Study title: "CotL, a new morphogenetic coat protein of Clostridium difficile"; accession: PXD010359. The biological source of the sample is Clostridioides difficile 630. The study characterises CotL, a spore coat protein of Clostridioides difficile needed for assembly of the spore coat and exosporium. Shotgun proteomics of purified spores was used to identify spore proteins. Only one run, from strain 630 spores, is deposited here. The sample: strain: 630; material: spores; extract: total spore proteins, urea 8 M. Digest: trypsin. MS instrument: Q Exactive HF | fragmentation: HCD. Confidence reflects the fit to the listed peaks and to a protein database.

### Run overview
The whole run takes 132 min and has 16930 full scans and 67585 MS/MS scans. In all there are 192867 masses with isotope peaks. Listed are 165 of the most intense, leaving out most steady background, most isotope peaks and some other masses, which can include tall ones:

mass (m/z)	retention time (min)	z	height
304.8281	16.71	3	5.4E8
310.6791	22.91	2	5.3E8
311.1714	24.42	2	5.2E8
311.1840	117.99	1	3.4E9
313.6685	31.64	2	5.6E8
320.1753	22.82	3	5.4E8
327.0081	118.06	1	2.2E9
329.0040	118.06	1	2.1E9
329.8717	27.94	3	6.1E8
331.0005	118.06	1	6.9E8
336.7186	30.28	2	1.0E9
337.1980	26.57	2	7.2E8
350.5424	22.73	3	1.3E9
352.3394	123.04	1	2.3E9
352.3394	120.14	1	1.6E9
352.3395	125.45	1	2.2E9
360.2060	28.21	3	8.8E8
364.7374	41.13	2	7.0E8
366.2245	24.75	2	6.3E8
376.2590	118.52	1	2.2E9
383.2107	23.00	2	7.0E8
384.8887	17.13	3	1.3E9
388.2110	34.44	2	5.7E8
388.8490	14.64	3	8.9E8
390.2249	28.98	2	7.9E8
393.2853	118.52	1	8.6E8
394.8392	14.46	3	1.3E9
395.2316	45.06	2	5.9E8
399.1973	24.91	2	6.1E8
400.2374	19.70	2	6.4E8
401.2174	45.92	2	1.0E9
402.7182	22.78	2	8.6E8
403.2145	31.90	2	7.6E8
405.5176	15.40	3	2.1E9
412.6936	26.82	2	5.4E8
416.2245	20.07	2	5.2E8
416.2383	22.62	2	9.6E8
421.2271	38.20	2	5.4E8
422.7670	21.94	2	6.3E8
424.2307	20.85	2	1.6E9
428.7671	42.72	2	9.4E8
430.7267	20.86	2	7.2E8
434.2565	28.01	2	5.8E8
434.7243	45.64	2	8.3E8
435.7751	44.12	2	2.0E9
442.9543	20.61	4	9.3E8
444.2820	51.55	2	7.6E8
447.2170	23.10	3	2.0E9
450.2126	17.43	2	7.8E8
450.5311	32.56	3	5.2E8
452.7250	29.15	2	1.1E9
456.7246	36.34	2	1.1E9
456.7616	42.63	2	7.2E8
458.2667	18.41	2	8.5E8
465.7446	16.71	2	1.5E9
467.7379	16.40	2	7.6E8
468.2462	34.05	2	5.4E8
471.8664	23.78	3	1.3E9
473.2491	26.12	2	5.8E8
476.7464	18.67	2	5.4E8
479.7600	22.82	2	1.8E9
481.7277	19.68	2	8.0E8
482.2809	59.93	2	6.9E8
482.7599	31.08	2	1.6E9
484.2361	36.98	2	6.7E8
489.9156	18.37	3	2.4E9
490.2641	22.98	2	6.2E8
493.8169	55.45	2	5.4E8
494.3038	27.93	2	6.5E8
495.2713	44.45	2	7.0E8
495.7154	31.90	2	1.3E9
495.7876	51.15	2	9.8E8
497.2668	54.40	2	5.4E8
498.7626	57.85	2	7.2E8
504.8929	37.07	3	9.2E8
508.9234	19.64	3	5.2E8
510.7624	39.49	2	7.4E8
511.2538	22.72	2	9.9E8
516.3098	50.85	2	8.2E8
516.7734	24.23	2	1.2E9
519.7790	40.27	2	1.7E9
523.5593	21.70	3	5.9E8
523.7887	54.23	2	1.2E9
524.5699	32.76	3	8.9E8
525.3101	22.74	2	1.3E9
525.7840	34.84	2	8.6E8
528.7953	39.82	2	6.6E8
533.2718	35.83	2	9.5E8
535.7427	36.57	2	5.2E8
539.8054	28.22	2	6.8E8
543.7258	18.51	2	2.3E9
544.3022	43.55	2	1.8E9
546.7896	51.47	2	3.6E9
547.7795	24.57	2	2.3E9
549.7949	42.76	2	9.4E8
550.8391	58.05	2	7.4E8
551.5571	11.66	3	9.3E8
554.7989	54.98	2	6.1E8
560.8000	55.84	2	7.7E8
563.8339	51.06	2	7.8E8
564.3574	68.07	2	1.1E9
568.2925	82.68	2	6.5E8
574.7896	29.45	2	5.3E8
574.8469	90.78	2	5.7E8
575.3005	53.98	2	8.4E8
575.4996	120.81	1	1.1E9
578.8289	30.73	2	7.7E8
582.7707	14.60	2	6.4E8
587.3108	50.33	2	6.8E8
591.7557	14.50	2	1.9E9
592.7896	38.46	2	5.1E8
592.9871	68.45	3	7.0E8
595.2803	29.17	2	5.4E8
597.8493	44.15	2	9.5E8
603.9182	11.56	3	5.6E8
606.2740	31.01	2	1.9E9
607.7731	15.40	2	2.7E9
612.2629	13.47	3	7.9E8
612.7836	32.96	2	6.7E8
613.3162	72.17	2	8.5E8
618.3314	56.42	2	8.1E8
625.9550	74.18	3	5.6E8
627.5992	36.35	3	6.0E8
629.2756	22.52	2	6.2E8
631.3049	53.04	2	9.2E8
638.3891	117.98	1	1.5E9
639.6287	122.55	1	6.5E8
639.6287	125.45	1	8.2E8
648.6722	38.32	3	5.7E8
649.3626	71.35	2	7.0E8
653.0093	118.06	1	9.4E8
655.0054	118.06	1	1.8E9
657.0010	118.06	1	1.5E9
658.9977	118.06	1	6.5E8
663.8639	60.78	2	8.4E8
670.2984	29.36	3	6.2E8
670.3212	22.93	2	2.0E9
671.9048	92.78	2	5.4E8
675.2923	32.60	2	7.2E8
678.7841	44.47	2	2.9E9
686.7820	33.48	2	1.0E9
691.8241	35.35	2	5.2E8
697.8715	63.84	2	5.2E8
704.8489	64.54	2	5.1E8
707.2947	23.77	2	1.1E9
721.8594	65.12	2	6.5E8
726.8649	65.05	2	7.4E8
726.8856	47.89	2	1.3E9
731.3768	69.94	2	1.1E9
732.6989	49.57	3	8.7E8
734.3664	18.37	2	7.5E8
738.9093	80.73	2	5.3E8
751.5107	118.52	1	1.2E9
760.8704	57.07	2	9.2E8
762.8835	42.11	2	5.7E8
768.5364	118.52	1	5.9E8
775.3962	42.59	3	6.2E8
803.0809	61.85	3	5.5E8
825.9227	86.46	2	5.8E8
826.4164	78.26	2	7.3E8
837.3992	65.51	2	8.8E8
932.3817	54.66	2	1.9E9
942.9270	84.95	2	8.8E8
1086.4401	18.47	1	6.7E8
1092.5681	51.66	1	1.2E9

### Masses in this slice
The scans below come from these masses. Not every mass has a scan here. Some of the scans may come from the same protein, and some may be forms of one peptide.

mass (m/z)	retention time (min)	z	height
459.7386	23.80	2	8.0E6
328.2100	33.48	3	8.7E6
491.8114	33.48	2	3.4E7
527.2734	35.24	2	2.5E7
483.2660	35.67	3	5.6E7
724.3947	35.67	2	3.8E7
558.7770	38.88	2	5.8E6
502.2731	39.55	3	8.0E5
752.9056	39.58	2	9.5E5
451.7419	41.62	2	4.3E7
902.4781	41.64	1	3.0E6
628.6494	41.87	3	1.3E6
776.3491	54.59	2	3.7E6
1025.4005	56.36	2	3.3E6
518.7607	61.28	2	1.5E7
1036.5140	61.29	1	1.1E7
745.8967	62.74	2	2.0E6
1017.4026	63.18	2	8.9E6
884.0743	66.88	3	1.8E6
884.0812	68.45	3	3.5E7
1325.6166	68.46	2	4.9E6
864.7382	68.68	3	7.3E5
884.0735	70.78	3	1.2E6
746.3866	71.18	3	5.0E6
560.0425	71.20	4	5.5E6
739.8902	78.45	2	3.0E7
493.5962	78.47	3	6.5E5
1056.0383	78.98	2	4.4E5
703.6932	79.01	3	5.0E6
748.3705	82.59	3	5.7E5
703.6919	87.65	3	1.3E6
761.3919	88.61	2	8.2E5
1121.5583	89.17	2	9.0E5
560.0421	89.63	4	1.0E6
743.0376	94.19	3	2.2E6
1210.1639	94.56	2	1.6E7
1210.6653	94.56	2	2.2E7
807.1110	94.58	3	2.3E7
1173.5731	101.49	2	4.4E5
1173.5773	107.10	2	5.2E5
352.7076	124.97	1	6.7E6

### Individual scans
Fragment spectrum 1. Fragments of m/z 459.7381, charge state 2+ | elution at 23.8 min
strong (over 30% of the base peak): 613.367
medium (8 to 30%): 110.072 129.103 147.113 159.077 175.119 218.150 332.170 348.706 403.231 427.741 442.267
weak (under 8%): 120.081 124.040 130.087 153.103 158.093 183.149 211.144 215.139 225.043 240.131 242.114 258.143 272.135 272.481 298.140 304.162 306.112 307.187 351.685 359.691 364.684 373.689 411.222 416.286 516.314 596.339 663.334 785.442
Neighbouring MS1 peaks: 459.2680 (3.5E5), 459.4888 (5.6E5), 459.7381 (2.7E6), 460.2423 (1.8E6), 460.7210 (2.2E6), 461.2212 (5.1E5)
Peptide call: TGM(+15.99)PLVER
Estimated probability: 99%
From: Ion-translocating oxidoreductase complex subunit C (rnfC, Q18AZ5)
Fragment assignments:
| m/z | ion |
|---|---|
| 158.093 | y1-NH3 |
| 159.077 | b2 |
| 175.119 | y1 |
| 183.149 | int PL-CO |
| 211.144 | int PL |
| 242.114 | b3-CH4SO |
| 304.162 | y2 |
| 306.112 | b3 |
| 307.187 | y5²⁺ |
| 403.231 | y3 |
| 427.741 | precursor-CH4SO²⁺ |
| 516.314 | y4 |
| 596.339 | y5-NH3 |
| 613.367 | y5 |

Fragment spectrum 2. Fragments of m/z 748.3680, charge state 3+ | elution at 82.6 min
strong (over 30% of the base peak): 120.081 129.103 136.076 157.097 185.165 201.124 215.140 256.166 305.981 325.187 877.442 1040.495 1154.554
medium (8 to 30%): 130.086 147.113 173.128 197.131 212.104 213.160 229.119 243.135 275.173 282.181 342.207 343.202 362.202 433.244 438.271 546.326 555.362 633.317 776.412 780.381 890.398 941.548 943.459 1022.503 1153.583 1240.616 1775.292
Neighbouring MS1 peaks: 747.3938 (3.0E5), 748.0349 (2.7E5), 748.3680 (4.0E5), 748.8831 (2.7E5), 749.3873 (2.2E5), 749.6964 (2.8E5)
Peptide call: VIMGGPM(+15.99)MGIAQYTTEIATNK selected as M+1
Estimated probability: 30%
Other candidates: VIMGGPMM(+15.99)GIAQYTTEIATNK selected as M+1 30%; VIM(+15.99)GGPMMGIAQYTTEIATNK selected as M+1 25%
From: Ion-translocating oxidoreductase complex subunit C (rnfC, Q18AZ5)
Fragment assignments (top candidate):
| m/z | ion |
|---|---|
| 129.103 | y1-H2O |
| 130.086 | y1-NH3 |
| 136.076 | Imm-Y |
| 147.113 | y1 |
| 185.165 | a2 |
| 212.104 | int GGP |
| 213.160 | b2 |
| 362.202 | y3 |
| 433.244 | y4 |
| 546.326 | y5 |
| 776.412 | y7 |
| 890.398 | b9 |
| 1022.503 | y9-H2O |

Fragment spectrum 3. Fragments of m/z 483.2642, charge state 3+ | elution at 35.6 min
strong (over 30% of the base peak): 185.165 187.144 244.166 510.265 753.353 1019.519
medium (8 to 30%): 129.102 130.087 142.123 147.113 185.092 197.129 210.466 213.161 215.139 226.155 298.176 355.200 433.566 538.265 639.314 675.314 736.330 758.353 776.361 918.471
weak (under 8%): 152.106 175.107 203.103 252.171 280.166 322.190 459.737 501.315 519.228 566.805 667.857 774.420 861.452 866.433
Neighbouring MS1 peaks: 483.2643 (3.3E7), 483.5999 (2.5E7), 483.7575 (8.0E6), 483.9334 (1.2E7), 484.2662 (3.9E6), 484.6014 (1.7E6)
Peptide call: ITTITGSC(+57.02)IKEPK
Estimated probability: 99%
From: Ion-translocating oxidoreductase complex subunit C (rnfC, Q18AZ5)
Fragment assignments:
| m/z | ion |
|---|---|
| 129.102 | y1-H2O |
| 130.087 | y1-NH3 |
| 147.113 | y1 |
| 175.107 | int TT-CO |
| 185.092 | int TT-H2O |
| 187.144 | a2 |
| 197.129 | b2-H2O |
| 203.103 | int TT |
| 215.139 | b2 |
| 226.155 | y2-H2O |
| 244.166 | y2 |
| 298.176 | b3-H2O |
| 355.200 | y3-H2O |
| 459.737 | y8²⁺ |
| 510.265 | y9²⁺ |
| 566.805 | y10²⁺ |
| 667.857 | y12²⁺ |
| 774.420 | y6 |
| 861.452 | y7 |
| 918.471 | y8 |
| 1019.519 | y9 |
Likely interfering peptide: VINTSEFR, 2+, precursor 483.26. Ions: b2 213.161, y2 322.190, y4 538.265, y5 639.314, y6 753.353, y7 866.433

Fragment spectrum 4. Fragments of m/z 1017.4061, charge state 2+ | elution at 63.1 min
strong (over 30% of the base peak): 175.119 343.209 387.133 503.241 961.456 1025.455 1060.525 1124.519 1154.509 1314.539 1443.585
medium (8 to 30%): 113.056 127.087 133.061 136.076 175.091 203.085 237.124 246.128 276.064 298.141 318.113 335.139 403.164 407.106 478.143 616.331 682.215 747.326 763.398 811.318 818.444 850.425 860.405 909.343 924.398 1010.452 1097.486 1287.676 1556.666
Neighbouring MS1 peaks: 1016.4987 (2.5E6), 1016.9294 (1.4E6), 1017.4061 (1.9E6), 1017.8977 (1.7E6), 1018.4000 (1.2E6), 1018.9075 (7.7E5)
Peptide call: AMDC(+57.02)IEC(+57.02)GSC(+57.02)SFIC(+57.02)PAR
Estimated probability: 99%
From: Ion-translocating oxidoreductase complex subunit C (rnfC, Q18AZ5)
Fragment assignments:
| m/z | ion |
|---|---|
| 175.091 | a2 |
| 175.119 | y1 |
| 203.085 | b2 |
| 276.064 | int DC(+57.02) |
| 318.113 | b3 |
| 343.209 | y3 |
| 403.164 | int C(+57.02)IE |
| 407.106 | int MDC(+57.02) |
| 478.143 | b4 |
| 503.241 | y4 |
| 763.398 | y6 |
| 850.425 | y7 |
| 1010.452 | y8 |
| 1097.486 | y9 |
| 1154.509 | y10 |
| 1314.539 | y11 |
| 1443.585 | y12 |
| 1556.666 | y13 |

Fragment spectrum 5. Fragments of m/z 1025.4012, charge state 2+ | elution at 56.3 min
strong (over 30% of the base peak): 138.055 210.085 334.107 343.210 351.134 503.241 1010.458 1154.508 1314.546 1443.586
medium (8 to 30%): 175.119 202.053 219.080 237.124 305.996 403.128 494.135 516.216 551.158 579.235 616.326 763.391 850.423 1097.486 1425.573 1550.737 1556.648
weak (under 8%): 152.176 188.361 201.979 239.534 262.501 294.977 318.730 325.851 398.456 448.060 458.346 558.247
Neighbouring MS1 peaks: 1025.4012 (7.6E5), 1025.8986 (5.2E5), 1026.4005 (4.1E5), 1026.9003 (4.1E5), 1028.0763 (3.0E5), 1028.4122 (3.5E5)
Relative to scan 4, the neutral mass is about 15.99 Da heavier. Recurring here: scan 4's y6, y7, y8, y9, y10, y11, y12 and y13. Shifted by that mass: scan 4's b2 to 219.080, b3 to 334.107, b4 to 494.135.
Peptide call: AM(+15.99)DC(+57.02)IEC(+57.02)GSC(+57.02)SFIC(+57.02)PAR
Estimated probability: 99%
From: Ion-translocating oxidoreductase complex subunit C (rnfC, Q18AZ5)
Fragment assignments:
| m/z | ion |
|---|---|
| 175.119 | y1 |
| 219.080 | b2 |
| 334.107 | b3 |
| 343.210 | y3 |
| 494.135 | b4 |
| 503.241 | y4 |
| 616.326 | y5 |
| 763.391 | y6 |
| 850.423 | y7 |
| 1010.458 | y8 |
| 1097.486 | y9 |
| 1154.508 | y10 |
| 1314.546 | y11 |
| 1425.573 | y12-H2O |
| 1443.586 | y12 |
| 1556.648 | y13 |

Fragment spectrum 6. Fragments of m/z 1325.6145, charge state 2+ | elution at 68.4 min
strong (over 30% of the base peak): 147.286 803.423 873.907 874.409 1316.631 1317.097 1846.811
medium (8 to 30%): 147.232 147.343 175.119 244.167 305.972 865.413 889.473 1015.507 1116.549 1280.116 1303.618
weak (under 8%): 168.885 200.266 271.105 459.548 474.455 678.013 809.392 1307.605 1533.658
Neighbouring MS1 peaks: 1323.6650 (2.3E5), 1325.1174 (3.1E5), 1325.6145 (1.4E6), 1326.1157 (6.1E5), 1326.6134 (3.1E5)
Peptide call: GSSGILC(+57.02)LDEEESRTPDIQNC(+57.02)LR selected as M+1
Estimated probability: 90%
From: Ion-translocating oxidoreductase complex subunit C (rnfC, Q18AZ5)
Fragment assignments:
| m/z | ion |
|---|---|
| 175.119 | y1 |
| 271.105 | b4-H2O |
| 803.423 | y6 |
| 809.392 | y13²⁺ |
| 873.907 | y14²⁺ |
| 874.409 | y14²⁺ 13C |
| 1015.507 | y8 |
| 1116.549 | y9 |
| 1846.811 | b17 |

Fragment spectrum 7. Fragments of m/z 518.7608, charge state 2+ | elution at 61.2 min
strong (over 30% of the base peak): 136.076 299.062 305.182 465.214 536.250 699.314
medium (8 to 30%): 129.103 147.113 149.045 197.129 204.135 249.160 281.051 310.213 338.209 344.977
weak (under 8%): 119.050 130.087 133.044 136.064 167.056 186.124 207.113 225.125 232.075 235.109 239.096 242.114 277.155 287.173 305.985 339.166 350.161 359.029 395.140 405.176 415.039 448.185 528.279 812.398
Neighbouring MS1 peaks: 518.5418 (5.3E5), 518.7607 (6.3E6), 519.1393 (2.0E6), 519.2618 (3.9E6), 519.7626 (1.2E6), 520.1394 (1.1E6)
Peptide call: (-17.03)-QLIYAC(+57.02)TGK
Estimated probability: 99%
From: Ion-translocating oxidoreductase complex subunit C (rnfC, Q18AZ5)
Fragment assignments:
| m/z | ion |
|---|---|
| 129.103 | y1-H2O |
| 130.087 | y1-NH3 |
| 133.044 | Imm-C(cam) |
| 136.076 | Imm-Y |
| 147.113 | y1 |
| 186.124 | y2-H2O |
| 197.129 | a2 |
| 204.135 | y2 |
| 207.113 | b2-H2O |
| 225.125 | b2 |
| 232.075 | int AC(+57.02) |
| 235.109 | int YA |
| 249.160 | int IY-CO |
| 277.155 | int IY |
| 287.173 | y3-H2O |
| 305.182 | y3 |
| 310.213 | a3 |
| 338.209 | b3 |
| 350.161 | y6²⁺ |
| 395.140 | int YAC(+57.02) |
| 448.185 | y4-NH3 |
| 465.214 | y4 |
| 536.250 | y5 |
| 699.314 | y6 |
| 812.398 | y7 |

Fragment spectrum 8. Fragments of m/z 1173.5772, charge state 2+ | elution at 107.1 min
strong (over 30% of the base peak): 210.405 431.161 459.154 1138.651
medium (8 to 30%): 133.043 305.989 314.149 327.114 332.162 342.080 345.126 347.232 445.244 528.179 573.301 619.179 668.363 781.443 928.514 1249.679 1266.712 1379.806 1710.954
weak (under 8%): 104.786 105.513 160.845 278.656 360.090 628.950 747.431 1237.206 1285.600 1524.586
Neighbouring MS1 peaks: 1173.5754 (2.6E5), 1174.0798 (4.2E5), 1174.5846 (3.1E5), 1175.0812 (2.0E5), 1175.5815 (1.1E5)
Peptide call: C(+57.02)TDVC(+57.02)PSFLQPLFISAYSLK
Estimated probability: 90%
From: Ion-translocating oxidoreductase complex subunit C (rnfC, Q18AZ5)
Fragment assignments:
| m/z | ion |
|---|---|
| 133.043 | a1 |
| 314.149 | int PSF-H2O |
| 327.114 | int C(+57.02)PS-H2O |
| 332.162 | int PSF |
| 345.126 | int C(+57.02)PS |
| 347.232 | y3 |
| 445.244 | int PSFL |
| 573.301 | int PSFLQ |
| 668.363 | y6 |
| 781.443 | y7 |
| 928.514 | y8 |
| 1138.651 | y10 |
| 1249.679 | y11-NH3 |
| 1266.712 | y11 |
| 1379.806 | y12 |
| 1710.954 | y15 |

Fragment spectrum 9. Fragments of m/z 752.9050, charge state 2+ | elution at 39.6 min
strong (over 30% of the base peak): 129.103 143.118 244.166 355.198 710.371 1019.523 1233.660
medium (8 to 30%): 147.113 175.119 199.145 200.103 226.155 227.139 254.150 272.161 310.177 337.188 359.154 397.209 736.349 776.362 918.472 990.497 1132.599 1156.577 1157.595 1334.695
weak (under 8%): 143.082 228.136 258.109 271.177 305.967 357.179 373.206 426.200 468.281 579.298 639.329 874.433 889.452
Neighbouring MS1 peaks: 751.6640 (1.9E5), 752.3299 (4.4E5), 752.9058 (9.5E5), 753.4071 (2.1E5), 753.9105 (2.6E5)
Relative to scan 3, the neutral mass is about 57.02 Da heavier. The peaks in common include scan 3's y1, y2, y8 and y9. Shifted by that mass: that scan's b2 to 272.161.
Peptide call: (+57.02)-ITTITGSC(+57.02)IKEPK
Estimated probability: 85%
From: Ion-translocating oxidoreductase complex subunit C (rnfC, Q18AZ5)
Fragment assignments:
| m/z | ion |
|---|---|
| 129.103 | y1-H2O |
| 143.118 | a1 |
| 147.113 | y1 |
| 226.155 | y2-H2O |
| 227.139 | y2-NH3 |
| 244.166 | y2 |
| 254.150 | b2-H2O |
| 272.161 | b2 |
| 355.198 | b3-H2O |
| 373.206 | b3 |
| 468.281 | b4-H2O |
| 918.472 | y8 |
| 1019.523 | y9 |
| 1132.599 | b10 |
| 1233.660 | y11 |
| 1334.695 | y12 |

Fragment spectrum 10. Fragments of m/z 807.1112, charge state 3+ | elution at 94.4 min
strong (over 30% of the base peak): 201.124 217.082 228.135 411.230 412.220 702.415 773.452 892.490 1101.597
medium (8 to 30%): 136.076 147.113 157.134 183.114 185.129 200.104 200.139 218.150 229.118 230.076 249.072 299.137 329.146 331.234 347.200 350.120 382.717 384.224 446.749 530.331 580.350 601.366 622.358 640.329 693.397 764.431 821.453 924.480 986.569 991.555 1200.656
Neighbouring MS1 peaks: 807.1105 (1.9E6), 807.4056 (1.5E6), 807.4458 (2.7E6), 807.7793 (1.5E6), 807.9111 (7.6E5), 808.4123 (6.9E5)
Peptide call: EVPSGGLPIAAGAVVDNVATAAQIAK
Estimated probability: 90%
From: Ion-translocating oxidoreductase complex subunit C (rnfC, Q18AZ5)
Fragment assignments:
| m/z | ion |
|---|---|
| 147.113 | y1 |
| 200.104 | int AAG |
| 200.139 | y2-H2O |
| 201.124 | a2 |
| 218.150 | y2 |
| 228.135 | int GGL |
| 229.118 | b2 |
| 299.137 | int PSGG |
| 329.146 | int VDN |
| 331.234 | y3 |
| 384.224 | int AAQI |
| 412.220 | int PSGGL |
| 530.331 | y5 |
| 601.366 | y6 |
| 640.329 | b7 |
| 702.415 | y7 |
| 773.452 | y8 |
| 986.569 | y10 |
| 1101.597 | y11 |
| 1200.656 | y12 |

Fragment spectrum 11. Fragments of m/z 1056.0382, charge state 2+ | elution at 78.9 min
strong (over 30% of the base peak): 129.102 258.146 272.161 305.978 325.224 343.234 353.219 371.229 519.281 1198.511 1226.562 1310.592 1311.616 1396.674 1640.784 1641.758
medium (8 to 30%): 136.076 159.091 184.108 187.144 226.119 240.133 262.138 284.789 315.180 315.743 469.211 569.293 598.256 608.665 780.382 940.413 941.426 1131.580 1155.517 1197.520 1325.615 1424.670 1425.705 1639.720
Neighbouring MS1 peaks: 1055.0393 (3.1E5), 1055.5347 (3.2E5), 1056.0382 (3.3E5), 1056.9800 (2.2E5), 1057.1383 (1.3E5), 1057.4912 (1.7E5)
Peptide call: VGTLVSEIIEQC(+57.02)GGFKEDK selected as M+2
Estimated probability: 90%
From: Ion-translocating oxidoreductase complex subunit C (rnfC, Q18AZ5)
Fragment assignments:
| m/z | ion |
|---|---|
| 129.102 | a2 |
| 240.133 | b3-H2O |
| 258.146 | b3 |
| 262.138 | y2 |
| 272.161 | int GTL |
| 343.234 | a4 |
| 353.219 | b4-H2O |
| 371.229 | b4 |
| 519.281 | y4 |
| 780.382 | y7 |
| 940.413 | y8 |
| 1197.520 | y10 |
| 1310.592 | y11 |
| 1425.705 | b14-H2O |

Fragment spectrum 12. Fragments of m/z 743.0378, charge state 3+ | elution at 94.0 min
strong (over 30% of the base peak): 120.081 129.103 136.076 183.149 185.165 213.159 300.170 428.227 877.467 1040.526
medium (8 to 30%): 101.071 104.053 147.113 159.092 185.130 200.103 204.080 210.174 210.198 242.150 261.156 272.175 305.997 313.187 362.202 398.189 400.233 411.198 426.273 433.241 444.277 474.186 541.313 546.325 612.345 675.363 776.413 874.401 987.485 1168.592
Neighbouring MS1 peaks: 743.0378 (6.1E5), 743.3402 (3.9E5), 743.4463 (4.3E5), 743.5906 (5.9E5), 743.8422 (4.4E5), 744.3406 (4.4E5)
Peptide call: VIMGGPMMGIAQYTTEIATNK selected as M+1
Estimated probability: 99%
From: Ion-translocating oxidoreductase complex subunit C (rnfC, Q18AZ5)
Fragment assignments:
| m/z | ion |
|---|---|
| 101.071 | Imm-Q |
| 104.053 | Imm-M |
| 129.103 | y1-H2O |
| 136.076 | Imm-Y |
| 147.113 | y1 |
| 185.130 | int IA |
| 185.165 | a2 |
| 200.103 | int AQ |
| 213.159 | b2 |
| 242.150 | int GIA |
| 261.156 | y2 |
| 313.187 | int IAQ |
| 362.202 | y3 |
| 433.241 | y4 |
| 546.325 | y5 |
| 675.363 | y6 |
| 776.413 | y7 |
| 874.401 | b9 |
| 877.467 | y8 |
| 987.485 | b10 |
| 1040.526 | y9 |
| 1168.592 | y10 |

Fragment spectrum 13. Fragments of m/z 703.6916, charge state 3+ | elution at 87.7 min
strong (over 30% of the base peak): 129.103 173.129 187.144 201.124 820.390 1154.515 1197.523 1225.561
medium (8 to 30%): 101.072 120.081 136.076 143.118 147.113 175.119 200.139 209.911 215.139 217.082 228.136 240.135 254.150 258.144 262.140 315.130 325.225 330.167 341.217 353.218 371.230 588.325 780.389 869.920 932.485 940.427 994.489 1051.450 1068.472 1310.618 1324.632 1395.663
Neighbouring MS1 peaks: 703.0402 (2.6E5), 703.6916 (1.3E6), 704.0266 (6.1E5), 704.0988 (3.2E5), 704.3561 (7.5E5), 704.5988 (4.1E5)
Peptide call: VGTLVSEIIEQC(+57.02)GGFKEDK
Estimated probability: 99%
From: Ion-translocating oxidoreductase complex subunit C (rnfC, Q18AZ5)
Fragment assignments:
| m/z | ion |
|---|---|
| 101.072 | Imm-Q |
| 120.081 | Imm-F |
| 129.103 | a2 |
| 147.113 | y1 |
| 240.135 | b3-H2O |
| 258.144 | b3 |
| 262.140 | y2 |
| 330.167 | int SEI |
| 353.218 | b4-H2O |
| 371.230 | b4 |
| 780.389 | y7 |
| 820.390 | y14²⁺ |
| 869.920 | y15²⁺ |
| 940.427 | y8 |
| 1051.450 | y9-NH3 |
| 1068.472 | y9 |
| 1197.523 | y10 |
| 1310.618 | y11 |
Likely interfering peptide: TVANEAQAVAC(+57.02)GYWHLYR, 3+, precursor 703.67. Ions: y1 175.119, b2 201.124, y4 588.325, y7 994.489, y8 1154.515, y9 1225.561, y10 1324.632, y11 1395.663

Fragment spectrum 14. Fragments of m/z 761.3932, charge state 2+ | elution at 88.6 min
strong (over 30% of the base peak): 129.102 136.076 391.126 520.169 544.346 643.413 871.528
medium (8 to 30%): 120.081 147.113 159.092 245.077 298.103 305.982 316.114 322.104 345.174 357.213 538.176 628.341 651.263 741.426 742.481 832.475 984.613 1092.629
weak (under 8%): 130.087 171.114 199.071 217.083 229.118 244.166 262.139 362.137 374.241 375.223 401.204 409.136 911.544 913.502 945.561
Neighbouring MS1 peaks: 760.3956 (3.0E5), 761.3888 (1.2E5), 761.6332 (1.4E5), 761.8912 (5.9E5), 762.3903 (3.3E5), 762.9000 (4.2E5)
Peptide call: (+43.01)-DYSEIEVVGLQVK
Estimated probability: 90%
From: Ion-translocating oxidoreductase complex subunit C (rnfC, Q18AZ5)
Fragment assignments:
| m/z | ion |
|---|---|
| 129.102 | y1-H2O |
| 130.087 | y1-NH3 |
| 136.076 | Imm-Y |
| 147.113 | y1 |
| 171.114 | int GL |
| 199.071 | int SE-H2O |
| 217.083 | int SE |
| 229.118 | int EV |
| 322.104 | b2 |
| 357.213 | y3-NH3 |
| 374.241 | y3 |
| 391.126 | b3-H2O |
| 409.136 | b3 |
| 520.169 | b4-H2O |
| 538.176 | b4 |
| 544.346 | y5 |
| 643.413 | y6 |
| 651.263 | b5 |
| 742.481 | y7 |
| 871.528 | y8 |
| 984.613 | y9 |

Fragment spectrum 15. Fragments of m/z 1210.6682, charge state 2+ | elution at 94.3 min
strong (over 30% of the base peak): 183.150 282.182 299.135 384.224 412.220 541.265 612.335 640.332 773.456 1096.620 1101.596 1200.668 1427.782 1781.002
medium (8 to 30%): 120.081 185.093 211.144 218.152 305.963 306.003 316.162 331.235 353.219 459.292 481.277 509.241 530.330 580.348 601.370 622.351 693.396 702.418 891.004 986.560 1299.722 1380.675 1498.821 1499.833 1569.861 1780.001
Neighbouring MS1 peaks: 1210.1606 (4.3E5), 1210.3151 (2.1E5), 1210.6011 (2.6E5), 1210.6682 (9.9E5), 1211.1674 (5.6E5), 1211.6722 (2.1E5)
Peptide call: EVPSGGLPIAAGAVVDNVATAAQIAK selected as M+1
Estimated probability: 99%
From: Ion-translocating oxidoreductase complex subunit C (rnfC, Q18AZ5)
Fragment assignments:
| m/z | ion |
|---|---|
| 218.152 | y2 |
| 282.182 | int PIA |
| 299.135 | int PSGG |
| 331.235 | y3 |
| 353.219 | int PIAA |
| 384.224 | int AAQI |
| 412.220 | int PSGGL |
| 459.292 | y4 |
| 481.277 | int PIAAGA |
| 509.241 | b6-H2O |
| 530.330 | y5 |
| 601.370 | y6 |
| 612.335 | a7 |
| 640.332 | b7 |
| 702.418 | y7 |
| 773.456 | y8 |
| 986.560 | y10 |
| 1101.596 | y11 |
| 1200.668 | y12 |
| 1299.722 | y13 |
| 1427.782 | y15 |
| 1498.821 | y16 |
| 1499.833 | y16 13C |
| 1569.861 | y17 |
| 1780.001 | y19 |
| 1781.002 | y19 13C |

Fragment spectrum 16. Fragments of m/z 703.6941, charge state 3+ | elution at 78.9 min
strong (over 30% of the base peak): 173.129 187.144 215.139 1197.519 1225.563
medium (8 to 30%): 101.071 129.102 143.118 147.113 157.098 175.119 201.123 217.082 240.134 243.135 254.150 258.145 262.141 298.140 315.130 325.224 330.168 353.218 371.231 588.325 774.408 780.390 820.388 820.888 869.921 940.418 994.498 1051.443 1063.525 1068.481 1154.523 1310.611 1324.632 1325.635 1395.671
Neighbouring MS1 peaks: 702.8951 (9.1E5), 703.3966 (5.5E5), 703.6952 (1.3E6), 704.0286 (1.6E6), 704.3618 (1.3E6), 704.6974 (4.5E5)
The same precursor as scan 13, but 9 min earlier. Shared peaks include scan 13's y2, y7, y8, y9, y10, y11, y14²⁺ and y15²⁺.
Peptide call: VGTLVSEIIEQC(+57.02)GGFKEDK
Estimated probability: 90%
From: Ion-translocating oxidoreductase complex subunit C (rnfC, Q18AZ5)
Fragment assignments:
| m/z | ion |
|---|---|
| 101.071 | Imm-Q |
| 129.102 | a2 |
| 147.113 | y1 |
| 157.098 | b2 |
| 240.134 | b3-H2O |
| 258.145 | b3 |
| 262.141 | y2 |
| 330.168 | int SEI |
| 353.218 | b4-H2O |
| 371.231 | b4 |
| 780.390 | y7 |
| 820.388 | y14²⁺ |
| 820.888 | y14²⁺ 13C |
| 869.921 | y15²⁺ |
| 940.418 | y8 |
| 1068.481 | y9 |
| 1197.519 | y10 |
| 1310.611 | y11 |

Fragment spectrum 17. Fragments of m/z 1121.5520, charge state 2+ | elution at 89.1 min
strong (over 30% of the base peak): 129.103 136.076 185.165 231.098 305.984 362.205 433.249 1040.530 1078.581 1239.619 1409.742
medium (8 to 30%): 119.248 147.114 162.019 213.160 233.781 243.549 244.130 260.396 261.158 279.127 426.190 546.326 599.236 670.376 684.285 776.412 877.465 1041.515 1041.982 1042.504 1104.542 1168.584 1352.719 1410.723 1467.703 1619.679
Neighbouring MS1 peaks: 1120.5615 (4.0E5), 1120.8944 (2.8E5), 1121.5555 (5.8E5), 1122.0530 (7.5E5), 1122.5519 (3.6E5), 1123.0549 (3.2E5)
Peptide call: VIMGGPM(+15.99)MGIAQYTTEIATNK
Estimated probability: 40%
Other candidates: VIMGGPMM(+15.99)GIAQYTTEIATNK 35%; VIM(+15.99)GGPMMGIAQYTTEIATNK 25%
From: Ion-translocating oxidoreductase complex subunit C (rnfC, Q18AZ5)
Fragment assignments (top candidate):
| m/z | ion |
|---|---|
| 129.103 | y1-H2O |
| 136.076 | Imm-Y |
| 147.114 | y1 |
| 185.165 | a2 |
| 213.160 | b2 |
| 231.098 | int TE |
| 244.130 | y2-NH3 |
| 261.158 | y2 |
| 362.205 | y3 |
| 546.326 | y5 |
| 776.412 | y7 |
| 877.465 | y8 |
| 1040.530 | y9 |
| 1168.584 | y10 |
| 1239.619 | y11 |
| 1352.719 | y12 |
| 1409.742 | y13 |

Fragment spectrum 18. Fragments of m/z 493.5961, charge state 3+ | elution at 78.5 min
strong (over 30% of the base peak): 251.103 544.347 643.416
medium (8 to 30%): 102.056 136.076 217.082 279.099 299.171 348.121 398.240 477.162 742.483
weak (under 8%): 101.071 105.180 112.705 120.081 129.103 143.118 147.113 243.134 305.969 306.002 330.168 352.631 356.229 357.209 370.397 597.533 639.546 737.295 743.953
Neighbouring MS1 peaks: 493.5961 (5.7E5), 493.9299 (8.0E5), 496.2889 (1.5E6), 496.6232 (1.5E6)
Compared with scan 14, the neutral mass is about 43.01 Da lighter. Shared peaks include scan 14's y1, y5, y6 and y7. Shifted by that mass: that scan's b2 to 279.099.
Peptide call: DYSEIEVVGLQVK
Estimated probability: 90%
From: Ion-translocating oxidoreductase complex subunit C (rnfC, Q18AZ5)
Fragment assignments:
| m/z | ion |
|---|---|
| 101.071 | Imm-Q |
| 102.056 | Imm-E |
| 129.103 | y1-H2O |
| 136.076 | Imm-Y |
| 147.113 | y1 |
| 217.082 | int SE |
| 243.134 | int EI |
| 251.103 | a2 |
| 279.099 | b2 |
| 299.171 | int GLQ |
| 330.168 | int SEI |
| 348.121 | b3-H2O |
| 356.229 | y3-H2O |
| 357.209 | y3-NH3 |
| 398.240 | int VGLQ |
| 477.162 | b4-H2O |
| 544.347 | y5 |
| 643.416 | y6 |
| 737.295 | b6 |
| 742.483 | y7 |

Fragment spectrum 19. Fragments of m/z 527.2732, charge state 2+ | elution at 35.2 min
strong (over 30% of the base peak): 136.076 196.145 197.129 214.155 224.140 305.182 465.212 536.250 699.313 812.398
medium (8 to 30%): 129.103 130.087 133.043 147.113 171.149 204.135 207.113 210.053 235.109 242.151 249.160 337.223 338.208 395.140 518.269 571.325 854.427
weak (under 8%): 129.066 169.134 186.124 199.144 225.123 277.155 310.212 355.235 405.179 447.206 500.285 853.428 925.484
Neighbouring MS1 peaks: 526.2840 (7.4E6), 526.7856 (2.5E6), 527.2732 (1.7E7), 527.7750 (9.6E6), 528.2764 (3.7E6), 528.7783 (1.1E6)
Against scan 7, the neutral mass is about 17.02 Da heavier. The peaks in common include scan 7's y1, y2, y3, y4, y5, y6 and y7. Moved by the same mass: scan 7's b2 to 242.151, b3 to 355.235.
Peptide call: QLIYAC(+57.02)TGK
Estimated probability: 99%
From: Ion-translocating oxidoreductase complex subunit C (rnfC, Q18AZ5)
Fragment assignments:
| m/z | ion |
|---|---|
| 129.103 | y1-H2O |
| 130.087 | y1-NH3 |
| 133.043 | Imm-C(cam) |
| 136.076 | Imm-Y |
| 147.113 | y1 |
| 186.124 | y2-H2O |
| 204.135 | y2 |
| 207.113 | int YA-CO |
| 214.155 | a2 |
| 224.140 | b2-H2O |
| 225.123 | b2-NH3 |
| 235.109 | int YA |
| 242.151 | b2 |
| 249.160 | int IY-CO |
| 277.155 | int IY |
| 305.182 | y3 |
| 337.223 | b3-H2O |
| 338.208 | b3-NH3 |
| 355.235 | b3 |
| 395.140 | int YAC(+57.02) |
| 447.206 | y4-H2O |
| 465.212 | y4 |
| 500.285 | b4-H2O |
| 518.269 | precursor-H2O²⁺ |
| 536.250 | y5 |
| 571.325 | b5-H2O |
| 699.313 | y6 |
| 812.398 | y7 |
| 925.484 | y8 |

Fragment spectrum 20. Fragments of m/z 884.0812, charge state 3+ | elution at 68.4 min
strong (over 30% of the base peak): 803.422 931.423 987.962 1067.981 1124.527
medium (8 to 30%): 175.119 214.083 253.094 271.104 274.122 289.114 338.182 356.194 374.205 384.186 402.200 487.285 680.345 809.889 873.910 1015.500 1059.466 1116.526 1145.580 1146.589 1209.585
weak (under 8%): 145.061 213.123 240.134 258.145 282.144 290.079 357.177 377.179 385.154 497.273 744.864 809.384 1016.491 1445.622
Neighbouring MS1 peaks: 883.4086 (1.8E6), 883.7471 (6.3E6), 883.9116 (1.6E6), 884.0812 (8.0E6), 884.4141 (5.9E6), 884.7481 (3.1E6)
Peptide call: GSSGILC(+57.02)LDEEESRTPDIQNC(+57.02)LR selected as M+1
Estimated probability: 99%
From: Ion-translocating oxidoreductase complex subunit C (rnfC, Q18AZ5)
Fragment assignments:
| m/z | ion |
|---|---|
| 145.061 | b2 |
| 175.119 | y1 |
| 214.083 | b3-H2O |
| 240.134 | int SGI-H2O |
| 258.145 | int SGI |
| 271.104 | b4-H2O |
| 274.122 | int LC(+57.02) |
| 289.114 | b4 |
| 356.194 | int IQN |
| 357.177 | int DIQ |
| 374.205 | a5 |
| 384.186 | b5-H2O |
| 402.200 | b5 |
| 497.273 | b6-H2O |
| 680.345 | y11²⁺ |
| 744.864 | y12²⁺ |
| 803.422 | y6 |
| 809.384 | y13²⁺ |
| 809.889 | y13²⁺ 13C |
| 873.910 | y14²⁺ |
| 931.423 | y15²⁺ |
| 987.962 | y16²⁺ |
| 1015.500 | y8 |
| 1059.466 | y17-NH3²⁺ |
| 1067.981 | y17²⁺ |
| 1124.527 | y18²⁺ |
| 1209.585 | y20²⁺ |

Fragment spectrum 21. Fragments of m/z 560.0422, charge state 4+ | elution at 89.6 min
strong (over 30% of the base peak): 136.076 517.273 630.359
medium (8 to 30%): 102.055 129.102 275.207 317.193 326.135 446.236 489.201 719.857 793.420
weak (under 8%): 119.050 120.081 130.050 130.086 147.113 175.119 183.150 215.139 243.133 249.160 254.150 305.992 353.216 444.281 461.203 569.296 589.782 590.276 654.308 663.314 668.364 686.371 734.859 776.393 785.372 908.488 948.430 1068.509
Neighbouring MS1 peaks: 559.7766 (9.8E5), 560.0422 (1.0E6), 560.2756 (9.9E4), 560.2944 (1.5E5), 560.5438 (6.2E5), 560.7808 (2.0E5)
Compared with scan 16, the neutral mass is about 128.08 Da heavier. Shared peaks include scan 16's y1. Moved by the same mass: scan 16's y7 to 908.488 (y8 here), y8 to 1068.509 (y9 here).
Peptide call: VGTLVSEIIEQC(+57.02)GGFKEDKK
Estimated probability: 90%
From: Ion-translocating oxidoreductase complex subunit C (rnfC, Q18AZ5)
Fragment assignments:
| m/z | ion |
|---|---|
| 102.055 | Imm-E |
| 120.081 | Imm-F |
| 129.102 | a2 |
| 130.086 | y1-NH3 |
| 147.113 | y1 |
| 275.207 | y2 |
| 353.216 | b4-H2O |
| 446.236 | y8-NH3²⁺ |
| 589.782 | y10-H2O²⁺ |
| 590.276 | y10-NH3²⁺ |
| 654.308 | y11-H2O²⁺ |
| 663.314 | y11²⁺ |
| 668.364 | b7-H2O |
| 686.371 | b7 |
| 719.857 | y12²⁺ |
| 776.393 | y13²⁺ |
| 908.488 | y8 |
| 1068.509 | y9 |

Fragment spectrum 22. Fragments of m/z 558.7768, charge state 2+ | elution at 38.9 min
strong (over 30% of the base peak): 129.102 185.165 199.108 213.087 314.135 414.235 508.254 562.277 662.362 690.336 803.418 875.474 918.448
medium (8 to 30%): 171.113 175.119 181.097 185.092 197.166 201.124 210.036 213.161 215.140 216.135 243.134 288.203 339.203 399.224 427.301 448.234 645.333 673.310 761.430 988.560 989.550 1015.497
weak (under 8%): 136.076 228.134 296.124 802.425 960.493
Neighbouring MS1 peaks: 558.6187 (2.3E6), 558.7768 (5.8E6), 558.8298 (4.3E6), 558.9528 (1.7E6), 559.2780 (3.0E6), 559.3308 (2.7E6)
Peptide call: TPDIQNC(+57.02)LR
Estimated probability: 99%
From: Ion-translocating oxidoreductase complex subunit C (rnfC, Q18AZ5)
Fragment assignments:
| m/z | ion |
|---|---|
| 171.113 | a2 |
| 175.119 | y1 |
| 181.097 | b2-H2O |
| 185.092 | int PD-CO |
| 199.108 | b2 |
| 213.087 | int PD |
| 288.203 | y2 |
| 296.124 | b3-H2O |
| 314.135 | b3 |
| 448.234 | y3 |
| 508.254 | y8²⁺ |
| 562.277 | y4 |
| 673.310 | y5-NH3 |
| 690.336 | y5 |
| 803.418 | y6 |
| 918.448 | y7 |
| 1015.497 | y8 |
Likely interfering peptide: KINVPVYGAR, 2+, precursor 558.83. Ions: y6 662.362, y7 761.430, y8 875.474, y9 988.560

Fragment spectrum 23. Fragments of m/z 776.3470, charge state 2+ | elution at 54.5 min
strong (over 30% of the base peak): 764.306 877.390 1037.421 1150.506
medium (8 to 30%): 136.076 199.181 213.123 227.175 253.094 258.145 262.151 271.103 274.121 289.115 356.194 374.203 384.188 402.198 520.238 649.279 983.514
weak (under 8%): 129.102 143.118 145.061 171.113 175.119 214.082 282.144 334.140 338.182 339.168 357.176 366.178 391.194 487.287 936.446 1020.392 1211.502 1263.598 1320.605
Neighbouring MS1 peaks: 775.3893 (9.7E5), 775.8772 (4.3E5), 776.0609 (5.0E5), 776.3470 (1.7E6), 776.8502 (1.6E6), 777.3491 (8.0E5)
Peptide call: GSSGILC(+57.02)LDEEESR
Estimated probability: 90%
From: Ion-translocating oxidoreductase complex subunit C (rnfC, Q18AZ5)
Fragment assignments:
| m/z | ion |
|---|---|
| 143.118 | int GI-CO |
| 145.061 | b2 |
| 171.113 | int GI |
| 175.119 | y1 |
| 199.181 | int IL-CO |
| 214.082 | b3-H2O |
| 227.175 | int IL |
| 258.145 | int SGI |
| 262.151 | y2 |
| 271.103 | b4-H2O |
| 274.121 | int LC(+57.02) |
| 289.115 | b4 |
| 374.203 | a5 |
| 384.188 | b5-H2O |
| 391.194 | y3 |
| 402.198 | b5 |
| 520.238 | y4 |
| 649.279 | y5 |
| 764.306 | y6 |
| 877.390 | y7 |
| 1020.392 | y8-NH3 |
| 1037.421 | y8 |
| 1150.506 | y9 |
| 1263.598 | y10 |
| 1320.605 | y11 |

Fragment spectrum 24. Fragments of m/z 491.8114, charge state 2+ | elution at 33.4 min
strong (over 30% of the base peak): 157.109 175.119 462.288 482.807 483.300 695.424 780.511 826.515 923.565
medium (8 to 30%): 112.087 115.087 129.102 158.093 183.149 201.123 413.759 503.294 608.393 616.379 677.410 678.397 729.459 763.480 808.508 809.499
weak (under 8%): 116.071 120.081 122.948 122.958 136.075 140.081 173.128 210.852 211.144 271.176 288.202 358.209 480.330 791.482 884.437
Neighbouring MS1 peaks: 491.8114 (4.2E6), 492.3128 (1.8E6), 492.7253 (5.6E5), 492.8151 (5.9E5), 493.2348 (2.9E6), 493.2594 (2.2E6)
Peptide call: RPLLQSIR
Estimated probability: 99%
From: Ion-translocating oxidoreductase complex subunit C (rnfC, Q18AZ5)
Fragment assignments:
| m/z | ion |
|---|---|
| 112.087 | Imm-R-NH3 |
| 157.109 | y1-H2O |
| 158.093 | y1-NH3 |
| 173.128 | int SI-CO |
| 175.119 | y1 |
| 183.149 | int PL-CO |
| 201.123 | int SI |
| 211.144 | int PL |
| 271.176 | y2-NH3 |
| 288.202 | y2 |
| 358.209 | y3-NH3 |
| 413.759 | y7²⁺ |
| 480.330 | b4 |
| 482.807 | precursor-H2O²⁺ |
| 483.300 | precursor-NH3²⁺ |
| 503.294 | y4 |
| 608.393 | b5 |
| 616.379 | y5 |
| 677.410 | b6-H2O |
| 678.397 | b6-NH3 |
| 695.424 | b6 |
| 729.459 | y6 |
| 780.511 | a7 |
| 791.482 | b7-NH3 |
| 808.508 | b7 |
| 809.499 | y7-NH3 |
| 826.515 | y7 |

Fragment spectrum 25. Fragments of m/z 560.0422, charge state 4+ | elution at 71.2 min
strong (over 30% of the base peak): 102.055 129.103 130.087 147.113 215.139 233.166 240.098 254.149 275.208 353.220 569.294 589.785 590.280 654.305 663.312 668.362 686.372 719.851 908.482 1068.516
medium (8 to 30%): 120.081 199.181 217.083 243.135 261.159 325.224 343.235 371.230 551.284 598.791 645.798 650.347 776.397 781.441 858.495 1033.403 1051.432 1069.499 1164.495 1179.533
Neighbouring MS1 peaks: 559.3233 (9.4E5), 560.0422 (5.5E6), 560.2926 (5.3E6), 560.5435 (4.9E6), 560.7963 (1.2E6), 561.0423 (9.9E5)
Same precursor as scan 21, but 18 min earlier. The peaks in common include scan 21's b7, y1, y2, y8, y9, y11²⁺, y12²⁺ and y13²⁺.
Peptide call: VGTLVSEIIEQC(+57.02)GGFKEDKK
Estimated probability: 90%
From: Ion-translocating oxidoreductase complex subunit C (rnfC, Q18AZ5)
Fragment assignments:
| m/z | ion |
|---|---|
| 102.055 | Imm-E |
| 120.081 | Imm-F |
| 129.103 | a2 |
| 130.087 | y1-NH3 |
| 147.113 | y1 |
| 215.139 | int TL |
| 217.083 | int SE |
| 243.135 | int EI |
| 275.208 | y2 |
| 343.235 | a4 |
| 353.220 | b4-H2O |
| 371.230 | b4 |
| 589.785 | y10-H2O²⁺ |
| 590.280 | y10-NH3²⁺ |
| 598.791 | y10²⁺ |
| 654.305 | y11-H2O²⁺ |
| 663.312 | y11²⁺ |
| 668.362 | b7-H2O |
| 686.372 | b7 |
| 719.851 | y12²⁺ |
| 776.397 | y13²⁺ |
| 781.441 | b8-H2O |
| 908.482 | y8 |
| 1068.516 | y9 |

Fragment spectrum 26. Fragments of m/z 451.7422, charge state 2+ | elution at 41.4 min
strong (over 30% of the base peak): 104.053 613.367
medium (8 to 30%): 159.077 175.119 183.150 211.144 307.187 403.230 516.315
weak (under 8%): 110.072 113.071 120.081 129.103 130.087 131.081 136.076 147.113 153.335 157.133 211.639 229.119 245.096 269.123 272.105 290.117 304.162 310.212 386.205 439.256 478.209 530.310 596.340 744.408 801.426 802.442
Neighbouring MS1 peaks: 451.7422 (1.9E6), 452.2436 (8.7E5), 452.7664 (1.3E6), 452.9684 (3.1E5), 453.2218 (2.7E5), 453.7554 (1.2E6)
Against scan 1, the neutral mass is about 15.99 Da lighter. The peaks in common include that scan's b2, y1, y2, y3, y4, y5 and y5²⁺. Shifted by that mass: that scan's b3 to 290.117.
Peptide call: TGMPLVER
Estimated probability: 99%
From: Ion-translocating oxidoreductase complex subunit C (rnfC, Q18AZ5)
Fragment assignments:
| m/z | ion |
|---|---|
| 104.053 | Imm-M |
| 131.081 | a2 |
| 159.077 | b2 |
| 175.119 | y1 |
| 183.150 | int PL-CO |
| 211.144 | int PL |
| 229.119 | int VE |
| 272.105 | b3-H2O |
| 290.117 | b3 |
| 304.162 | y2 |
| 307.187 | y5²⁺ |
| 310.212 | int PLV |
| 386.205 | y3-NH3 |
| 403.230 | y3 |
| 439.256 | int PLVE |
| 516.315 | y4 |
| 596.340 | y5-NH3 |
| 613.367 | y5 |
| 744.408 | y6 |
| 801.426 | y7 |

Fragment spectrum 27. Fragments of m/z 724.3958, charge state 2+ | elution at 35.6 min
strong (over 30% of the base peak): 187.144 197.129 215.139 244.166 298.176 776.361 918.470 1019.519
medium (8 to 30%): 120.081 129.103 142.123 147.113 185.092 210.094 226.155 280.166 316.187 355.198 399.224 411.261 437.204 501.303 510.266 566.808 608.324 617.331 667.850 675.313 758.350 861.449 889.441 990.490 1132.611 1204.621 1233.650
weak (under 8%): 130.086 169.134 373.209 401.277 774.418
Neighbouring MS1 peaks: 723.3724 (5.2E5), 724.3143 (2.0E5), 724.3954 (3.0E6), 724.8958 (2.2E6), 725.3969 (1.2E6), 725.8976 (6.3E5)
Same neutral mass as scan 3, at another charge and at about the same time. Recurring here: scan 3's y2, y6, y7, y8, y9, y9²⁺, y10²⁺ and y12²⁺.
Peptide call: ITTITGSC(+57.02)IKEPK
Estimated probability: 99%
From: Ion-translocating oxidoreductase complex subunit C (rnfC, Q18AZ5)
Fragment assignments:
| m/z | ion |
|---|---|
| 129.103 | y1-H2O |
| 130.086 | y1-NH3 |
| 147.113 | y1 |
| 187.144 | a2 |
| 197.129 | b2-H2O |
| 215.139 | b2 |
| 226.155 | y2-H2O |
| 244.166 | y2 |
| 298.176 | b3-H2O |
| 316.187 | b3 |
| 355.198 | y3-H2O |
| 373.209 | y3 |
| 411.261 | b4-H2O |
| 501.303 | y4 |
| 510.266 | y9²⁺ |
| 566.808 | y10²⁺ |
| 608.324 | y11-H2O²⁺ |
| 617.331 | y11²⁺ |
| 667.850 | y12²⁺ |
| 774.418 | y6 |
| 861.449 | y7 |
| 918.470 | y8 |
| 1019.519 | y9 |
| 1132.611 | y10 |
| 1204.621 | b11 |
| 1233.650 | y11 |

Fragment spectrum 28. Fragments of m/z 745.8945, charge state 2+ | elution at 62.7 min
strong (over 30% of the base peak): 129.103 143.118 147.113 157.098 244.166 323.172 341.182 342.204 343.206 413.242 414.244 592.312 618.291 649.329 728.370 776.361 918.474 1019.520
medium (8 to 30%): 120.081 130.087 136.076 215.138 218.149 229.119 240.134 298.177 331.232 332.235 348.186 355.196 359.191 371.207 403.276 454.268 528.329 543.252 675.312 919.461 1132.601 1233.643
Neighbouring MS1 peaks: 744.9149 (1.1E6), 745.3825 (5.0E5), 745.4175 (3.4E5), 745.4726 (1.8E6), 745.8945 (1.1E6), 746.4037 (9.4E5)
Compared with scan 9, this peptide measures about 14.02 Da lighter. Shared peaks include scan 9's y1, y2, y8, y9 and y11. Shifted by that mass: that scan's b3 to 359.191.
Peptide call: (+43.01)-ITTITGSC(+57.02)IKEPK
Estimated probability: 90%
From: Ion-translocating oxidoreductase complex subunit C (rnfC, Q18AZ5)
Fragment assignments:
| m/z | ion |
|---|---|
| 129.103 | a1 |
| 130.087 | y1-NH3 |
| 147.113 | y1 |
| 157.098 | b1 |
| 215.138 | int TI |
| 240.134 | b2-H2O |
| 244.166 | y2 |
| 341.182 | b3-H2O |
| 355.196 | y3-H2O |
| 359.191 | b3 |
| 454.268 | b4-H2O |
| 918.474 | y8 |
| 1019.520 | y9 |
| 1132.601 | y10 |
| 1233.643 | y11 |

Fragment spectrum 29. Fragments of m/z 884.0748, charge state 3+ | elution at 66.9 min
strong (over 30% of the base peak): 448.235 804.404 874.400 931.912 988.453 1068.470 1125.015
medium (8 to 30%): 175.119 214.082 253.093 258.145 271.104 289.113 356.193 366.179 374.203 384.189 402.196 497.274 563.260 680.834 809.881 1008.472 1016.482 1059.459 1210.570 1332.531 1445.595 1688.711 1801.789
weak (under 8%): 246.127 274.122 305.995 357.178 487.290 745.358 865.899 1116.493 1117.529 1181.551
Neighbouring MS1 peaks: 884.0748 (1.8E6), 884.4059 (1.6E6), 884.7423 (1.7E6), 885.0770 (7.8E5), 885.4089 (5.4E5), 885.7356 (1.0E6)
Compared with scan 23, this peptide measures about 1098.52 Da heavier. Shared peaks include scan 23's b4, b5 and y1.
Peptide call: GSSGILC(+57.02)LDEEESRTPDIQN(+0.98)C(+57.02)LR
Estimated probability: 99%
From: Ion-translocating oxidoreductase complex subunit C (rnfC, Q18AZ5)
Fragment assignments:
| m/z | ion |
|---|---|
| 175.119 | y1 |
| 214.082 | b3-H2O |
| 246.127 | int LC(+57.02)-CO |
| 258.145 | int SGI |
| 271.104 | b4-H2O |
| 274.122 | int LC(+57.02) |
| 289.113 | b4 |
| 357.178 | int DIQ |
| 374.203 | a5 |
| 384.189 | b5-H2O |
| 402.196 | b5 |
| 448.235 | y3 |
| 497.274 | b6-H2O |
| 563.260 | y4 |
| 680.834 | y11²⁺ |
| 745.358 | y12²⁺ |
| 804.404 | y6 |
| 809.881 | y13²⁺ |
| 874.400 | y14²⁺ |
| 931.912 | y15²⁺ |
| 988.453 | y16²⁺ |
| 1016.482 | y8 |
| 1059.459 | y17-H2O²⁺ |
| 1068.470 | y17²⁺ |
| 1116.493 | y18-NH3²⁺ |
| 1117.529 | y9 |
| 1125.015 | y18²⁺ |
| 1181.551 | y19²⁺ |

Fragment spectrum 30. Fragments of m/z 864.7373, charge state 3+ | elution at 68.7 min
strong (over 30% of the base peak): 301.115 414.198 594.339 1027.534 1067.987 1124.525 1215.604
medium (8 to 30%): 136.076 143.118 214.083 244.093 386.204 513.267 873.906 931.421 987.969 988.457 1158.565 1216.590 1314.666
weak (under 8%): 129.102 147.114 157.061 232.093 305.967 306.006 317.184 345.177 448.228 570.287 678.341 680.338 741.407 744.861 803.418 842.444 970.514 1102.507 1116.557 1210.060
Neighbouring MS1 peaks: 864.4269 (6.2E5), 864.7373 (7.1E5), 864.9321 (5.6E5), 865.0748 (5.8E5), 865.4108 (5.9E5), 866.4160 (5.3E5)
Peptide call: SSGILC(+57.02)LDEEESRTPDIQNC(+57.02)LR
Estimated probability: 99%
From: Ion-translocating oxidoreductase complex subunit C (rnfC, Q18AZ5)
Fragment assignments:
| m/z | ion |
|---|---|
| 157.061 | b2-H2O |
| 214.083 | b3-H2O |
| 232.093 | b3 |
| 317.184 | a4 |
| 345.177 | b4 |
| 448.228 | y3 |
| 680.338 | y11²⁺ |
| 744.861 | y12²⁺ |
| 803.418 | y6 |
| 873.906 | y14²⁺ |
| 931.421 | y15²⁺ |
| 987.969 | y16²⁺ |
| 1067.987 | y17²⁺ |
| 1116.557 | y9 |
| 1124.525 | y18²⁺ |

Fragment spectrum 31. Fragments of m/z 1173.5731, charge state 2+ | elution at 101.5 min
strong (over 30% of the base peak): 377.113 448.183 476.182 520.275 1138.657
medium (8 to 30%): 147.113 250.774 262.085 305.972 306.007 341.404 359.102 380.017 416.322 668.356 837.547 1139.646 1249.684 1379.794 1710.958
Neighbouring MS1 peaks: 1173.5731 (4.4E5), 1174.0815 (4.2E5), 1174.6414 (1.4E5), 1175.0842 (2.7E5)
Same precursor as scan 8, but 6 min earlier. Shared peaks include that scan's y6, y10, y12 and y15.
Peptide call: C(+57.02)TDVC(+57.02)PSFLQPLFISAYSLK
Estimated probability: 90%
From: Ion-translocating oxidoreductase complex subunit C (rnfC, Q18AZ5)
Fragment assignments:
| m/z | ion |
|---|---|
| 147.113 | y1 |
| 262.085 | b2 |
| 359.102 | b3-H2O |
| 377.113 | b3 |
| 448.183 | a4 |
| 476.182 | b4 |
| 668.356 | y6 |
| 1138.657 | y10 |
| 1249.684 | y11-NH3 |
| 1379.794 | y12 |
| 1710.958 | y15 |

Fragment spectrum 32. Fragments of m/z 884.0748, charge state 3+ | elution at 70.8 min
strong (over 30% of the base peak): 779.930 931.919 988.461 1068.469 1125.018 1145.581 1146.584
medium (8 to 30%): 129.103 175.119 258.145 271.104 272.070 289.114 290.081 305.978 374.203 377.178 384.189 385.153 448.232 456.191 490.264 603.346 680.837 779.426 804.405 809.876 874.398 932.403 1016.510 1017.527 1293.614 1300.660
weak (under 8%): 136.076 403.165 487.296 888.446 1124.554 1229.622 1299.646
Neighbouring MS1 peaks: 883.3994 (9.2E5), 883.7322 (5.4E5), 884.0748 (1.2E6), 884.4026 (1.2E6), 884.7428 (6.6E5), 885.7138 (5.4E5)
Same precursor as scan 29, but 4 min later. The peaks in common include scan 29's y6, y11²⁺, y13²⁺, y14²⁺, y15²⁺, y16²⁺, y17²⁺ and y18²⁺.
Peptide call: GSSGILC(+57.02)LDEEESRTPDIQN(+0.98)C(+57.02)LR
Estimated probability: 90%
Other candidates: GSSGILC(+57.02)LDEEESRTPDIQ(+0.98)NC(+57.02)LR 5%
From: Ion-translocating oxidoreductase complex subunit C (rnfC, Q18AZ5)
Fragment assignments (top candidate):
| m/z | ion |
|---|---|
| 175.119 | y1 |
| 258.145 | int SGI |
| 271.104 | b4-H2O |
| 289.114 | b4 |
| 384.189 | b5-H2O |
| 448.232 | y3 |
| 680.837 | y11²⁺ |
| 804.405 | y6 |
| 809.876 | y13²⁺ |
| 874.398 | y14²⁺ |
| 931.919 | y15²⁺ |
| 988.461 | y16²⁺ |
| 1068.469 | y17²⁺ |
| 1125.018 | y18²⁺ |

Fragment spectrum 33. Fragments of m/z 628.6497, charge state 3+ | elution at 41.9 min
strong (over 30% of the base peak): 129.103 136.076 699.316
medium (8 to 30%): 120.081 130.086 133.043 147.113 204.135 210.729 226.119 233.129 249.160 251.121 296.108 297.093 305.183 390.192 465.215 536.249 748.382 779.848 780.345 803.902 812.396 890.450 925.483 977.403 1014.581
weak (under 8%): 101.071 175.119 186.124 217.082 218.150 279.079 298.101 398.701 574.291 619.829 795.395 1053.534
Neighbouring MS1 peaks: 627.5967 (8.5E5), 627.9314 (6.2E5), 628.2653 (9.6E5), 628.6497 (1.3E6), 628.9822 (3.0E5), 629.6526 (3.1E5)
Compared with scan 19, the neutral mass is about 830.40 Da heavier. Shared peaks include that scan's y1, y2, y3, y4, y5, y6, y7 and y8.
Peptide call: YPQGAEK(+57.02)QLIYAC(+57.02)TGK
Estimated probability: 70%
Other candidates: (+57.02)-YPQGAEKQLIYAC(+57.02)TGK 15%
From: Ion-translocating oxidoreductase complex subunit C (rnfC, Q18AZ5)
Fragment assignments (top candidate):
| m/z | ion |
|---|---|
| 101.071 | Imm-Q |
| 129.103 | y1-H2O |
| 130.086 | y1-NH3 |
| 133.043 | Imm-C(cam) |
| 136.076 | Imm-Y |
| 147.113 | y1 |
| 186.124 | y2-H2O |
| 204.135 | y2 |
| 226.119 | int PQ |
| 233.129 | a2 |
| 305.183 | y3 |
| 465.215 | y4 |
| 536.249 | y5 |
| 619.829 | y10²⁺ |
| 699.316 | y6 |
| 748.382 | y13²⁺ |
| 803.902 | y14-NH3²⁺ |
| 812.396 | y7 |
| 925.483 | y8 |
| 1053.534 | y9 |

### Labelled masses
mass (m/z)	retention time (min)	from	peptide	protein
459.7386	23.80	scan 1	TGM(+15.99)PLVER	rnfC
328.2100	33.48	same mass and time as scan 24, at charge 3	RPLLQSIR	rnfC
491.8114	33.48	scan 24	RPLLQSIR	rnfC
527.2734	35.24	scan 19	QLIYAC(+57.02)TGK	rnfC
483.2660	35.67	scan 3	ITTITGSC(+57.02)IKEPK	rnfC
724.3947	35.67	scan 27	ITTITGSC(+57.02)IKEPK	rnfC
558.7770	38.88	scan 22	TPDIQNC(+57.02)LR	rnfC
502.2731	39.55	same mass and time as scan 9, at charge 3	(+57.02)-ITTITGSC(+57.02)IKEPK	rnfC
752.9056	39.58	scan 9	(+57.02)-ITTITGSC(+57.02)IKEPK	rnfC
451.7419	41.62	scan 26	TGMPLVER	rnfC
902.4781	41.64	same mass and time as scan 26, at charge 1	TGMPLVER	rnfC
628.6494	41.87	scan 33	YPQGAEK(+57.02)QLIYAC(+57.02)TGK (site uncertain)	rnfC
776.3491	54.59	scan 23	GSSGILC(+57.02)LDEEESR	rnfC
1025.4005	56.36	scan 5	AM(+15.99)DC(+57.02)IEC(+57.02)GSC(+57.02)SFIC(+57.02)PAR	rnfC
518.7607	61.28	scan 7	(-17.03)-QLIYAC(+57.02)TGK	rnfC
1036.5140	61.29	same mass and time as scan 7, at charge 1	(-17.03)-QLIYAC(+57.02)TGK	rnfC
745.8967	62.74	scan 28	(+43.01)-ITTITGSC(+57.02)IKEPK	rnfC
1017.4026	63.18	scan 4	AMDC(+57.02)IEC(+57.02)GSC(+57.02)SFIC(+57.02)PAR	rnfC
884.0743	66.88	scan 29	GSSGILC(+57.02)LDEEESRTPDIQN(+0.98)C(+57.02)LR	rnfC
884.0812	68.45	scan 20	GSSGILC(+57.02)LDEEESRTPDIQNC(+57.02)LR selected as M+1	rnfC
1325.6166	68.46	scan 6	GSSGILC(+57.02)LDEEESRTPDIQNC(+57.02)LR selected as M+1	rnfC
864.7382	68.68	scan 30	SSGILC(+57.02)LDEEESRTPDIQNC(+57.02)LR	rnfC
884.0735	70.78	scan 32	GSSGILC(+57.02)LDEEESRTPDIQN(+0.98)C(+57.02)LR (site uncertain)	rnfC
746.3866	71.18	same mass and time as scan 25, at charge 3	VGTLVSEIIEQC(+57.02)GGFKEDKK	rnfC
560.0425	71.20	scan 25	VGTLVSEIIEQC(+57.02)GGFKEDKK	rnfC
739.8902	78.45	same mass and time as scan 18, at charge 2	DYSEIEVVGLQVK	rnfC
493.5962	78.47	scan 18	DYSEIEVVGLQVK	rnfC
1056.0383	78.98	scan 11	VGTLVSEIIEQC(+57.02)GGFKEDK selected as M+2	rnfC
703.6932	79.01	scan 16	VGTLVSEIIEQC(+57.02)GGFKEDK	rnfC
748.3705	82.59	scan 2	VIMGGPM(+15.99)MGIAQYTTEIATNK selected as M+1 (site uncertain)	rnfC
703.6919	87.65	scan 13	VGTLVSEIIEQC(+57.02)GGFKEDK	rnfC
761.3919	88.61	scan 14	(+43.01)-DYSEIEVVGLQVK	rnfC
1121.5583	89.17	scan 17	VIMGGPM(+15.99)MGIAQYTTEIATNK (site uncertain)	rnfC
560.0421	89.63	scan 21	VGTLVSEIIEQC(+57.02)GGFKEDKK	rnfC
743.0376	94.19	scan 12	VIMGGPMMGIAQYTTEIATNK selected as M+1	rnfC
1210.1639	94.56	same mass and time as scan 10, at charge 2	EVPSGGLPIAAGAVVDNVATAAQIAK	rnfC
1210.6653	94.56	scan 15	EVPSGGLPIAAGAVVDNVATAAQIAK selected as M+1	rnfC
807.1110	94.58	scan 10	EVPSGGLPIAAGAVVDNVATAAQIAK	rnfC
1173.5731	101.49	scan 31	C(+57.02)TDVC(+57.02)PSFLQPLFISAYSLK	rnfC
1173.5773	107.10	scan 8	C(+57.02)TDVC(+57.02)PSFLQPLFISAYSLK	rnfC
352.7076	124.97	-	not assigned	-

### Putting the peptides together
- Scans 1, 2, 3, 4, 5, 6, 7, 8, 9, 10, 11, 12, 13, 14, 15, 16, 17, 18, 19, 20, 21, 22, 23, 24, 25, 26, 27, 28, 29, 30, 31, 32 and 33: 16 peptides of Ion-translocating oxidoreductase complex subunit C (rnfC, Q18AZ5). These scans cover residues 220-274, 278-298, 304-323, 327-370, 374-393 and 404-428 of its 445 residues.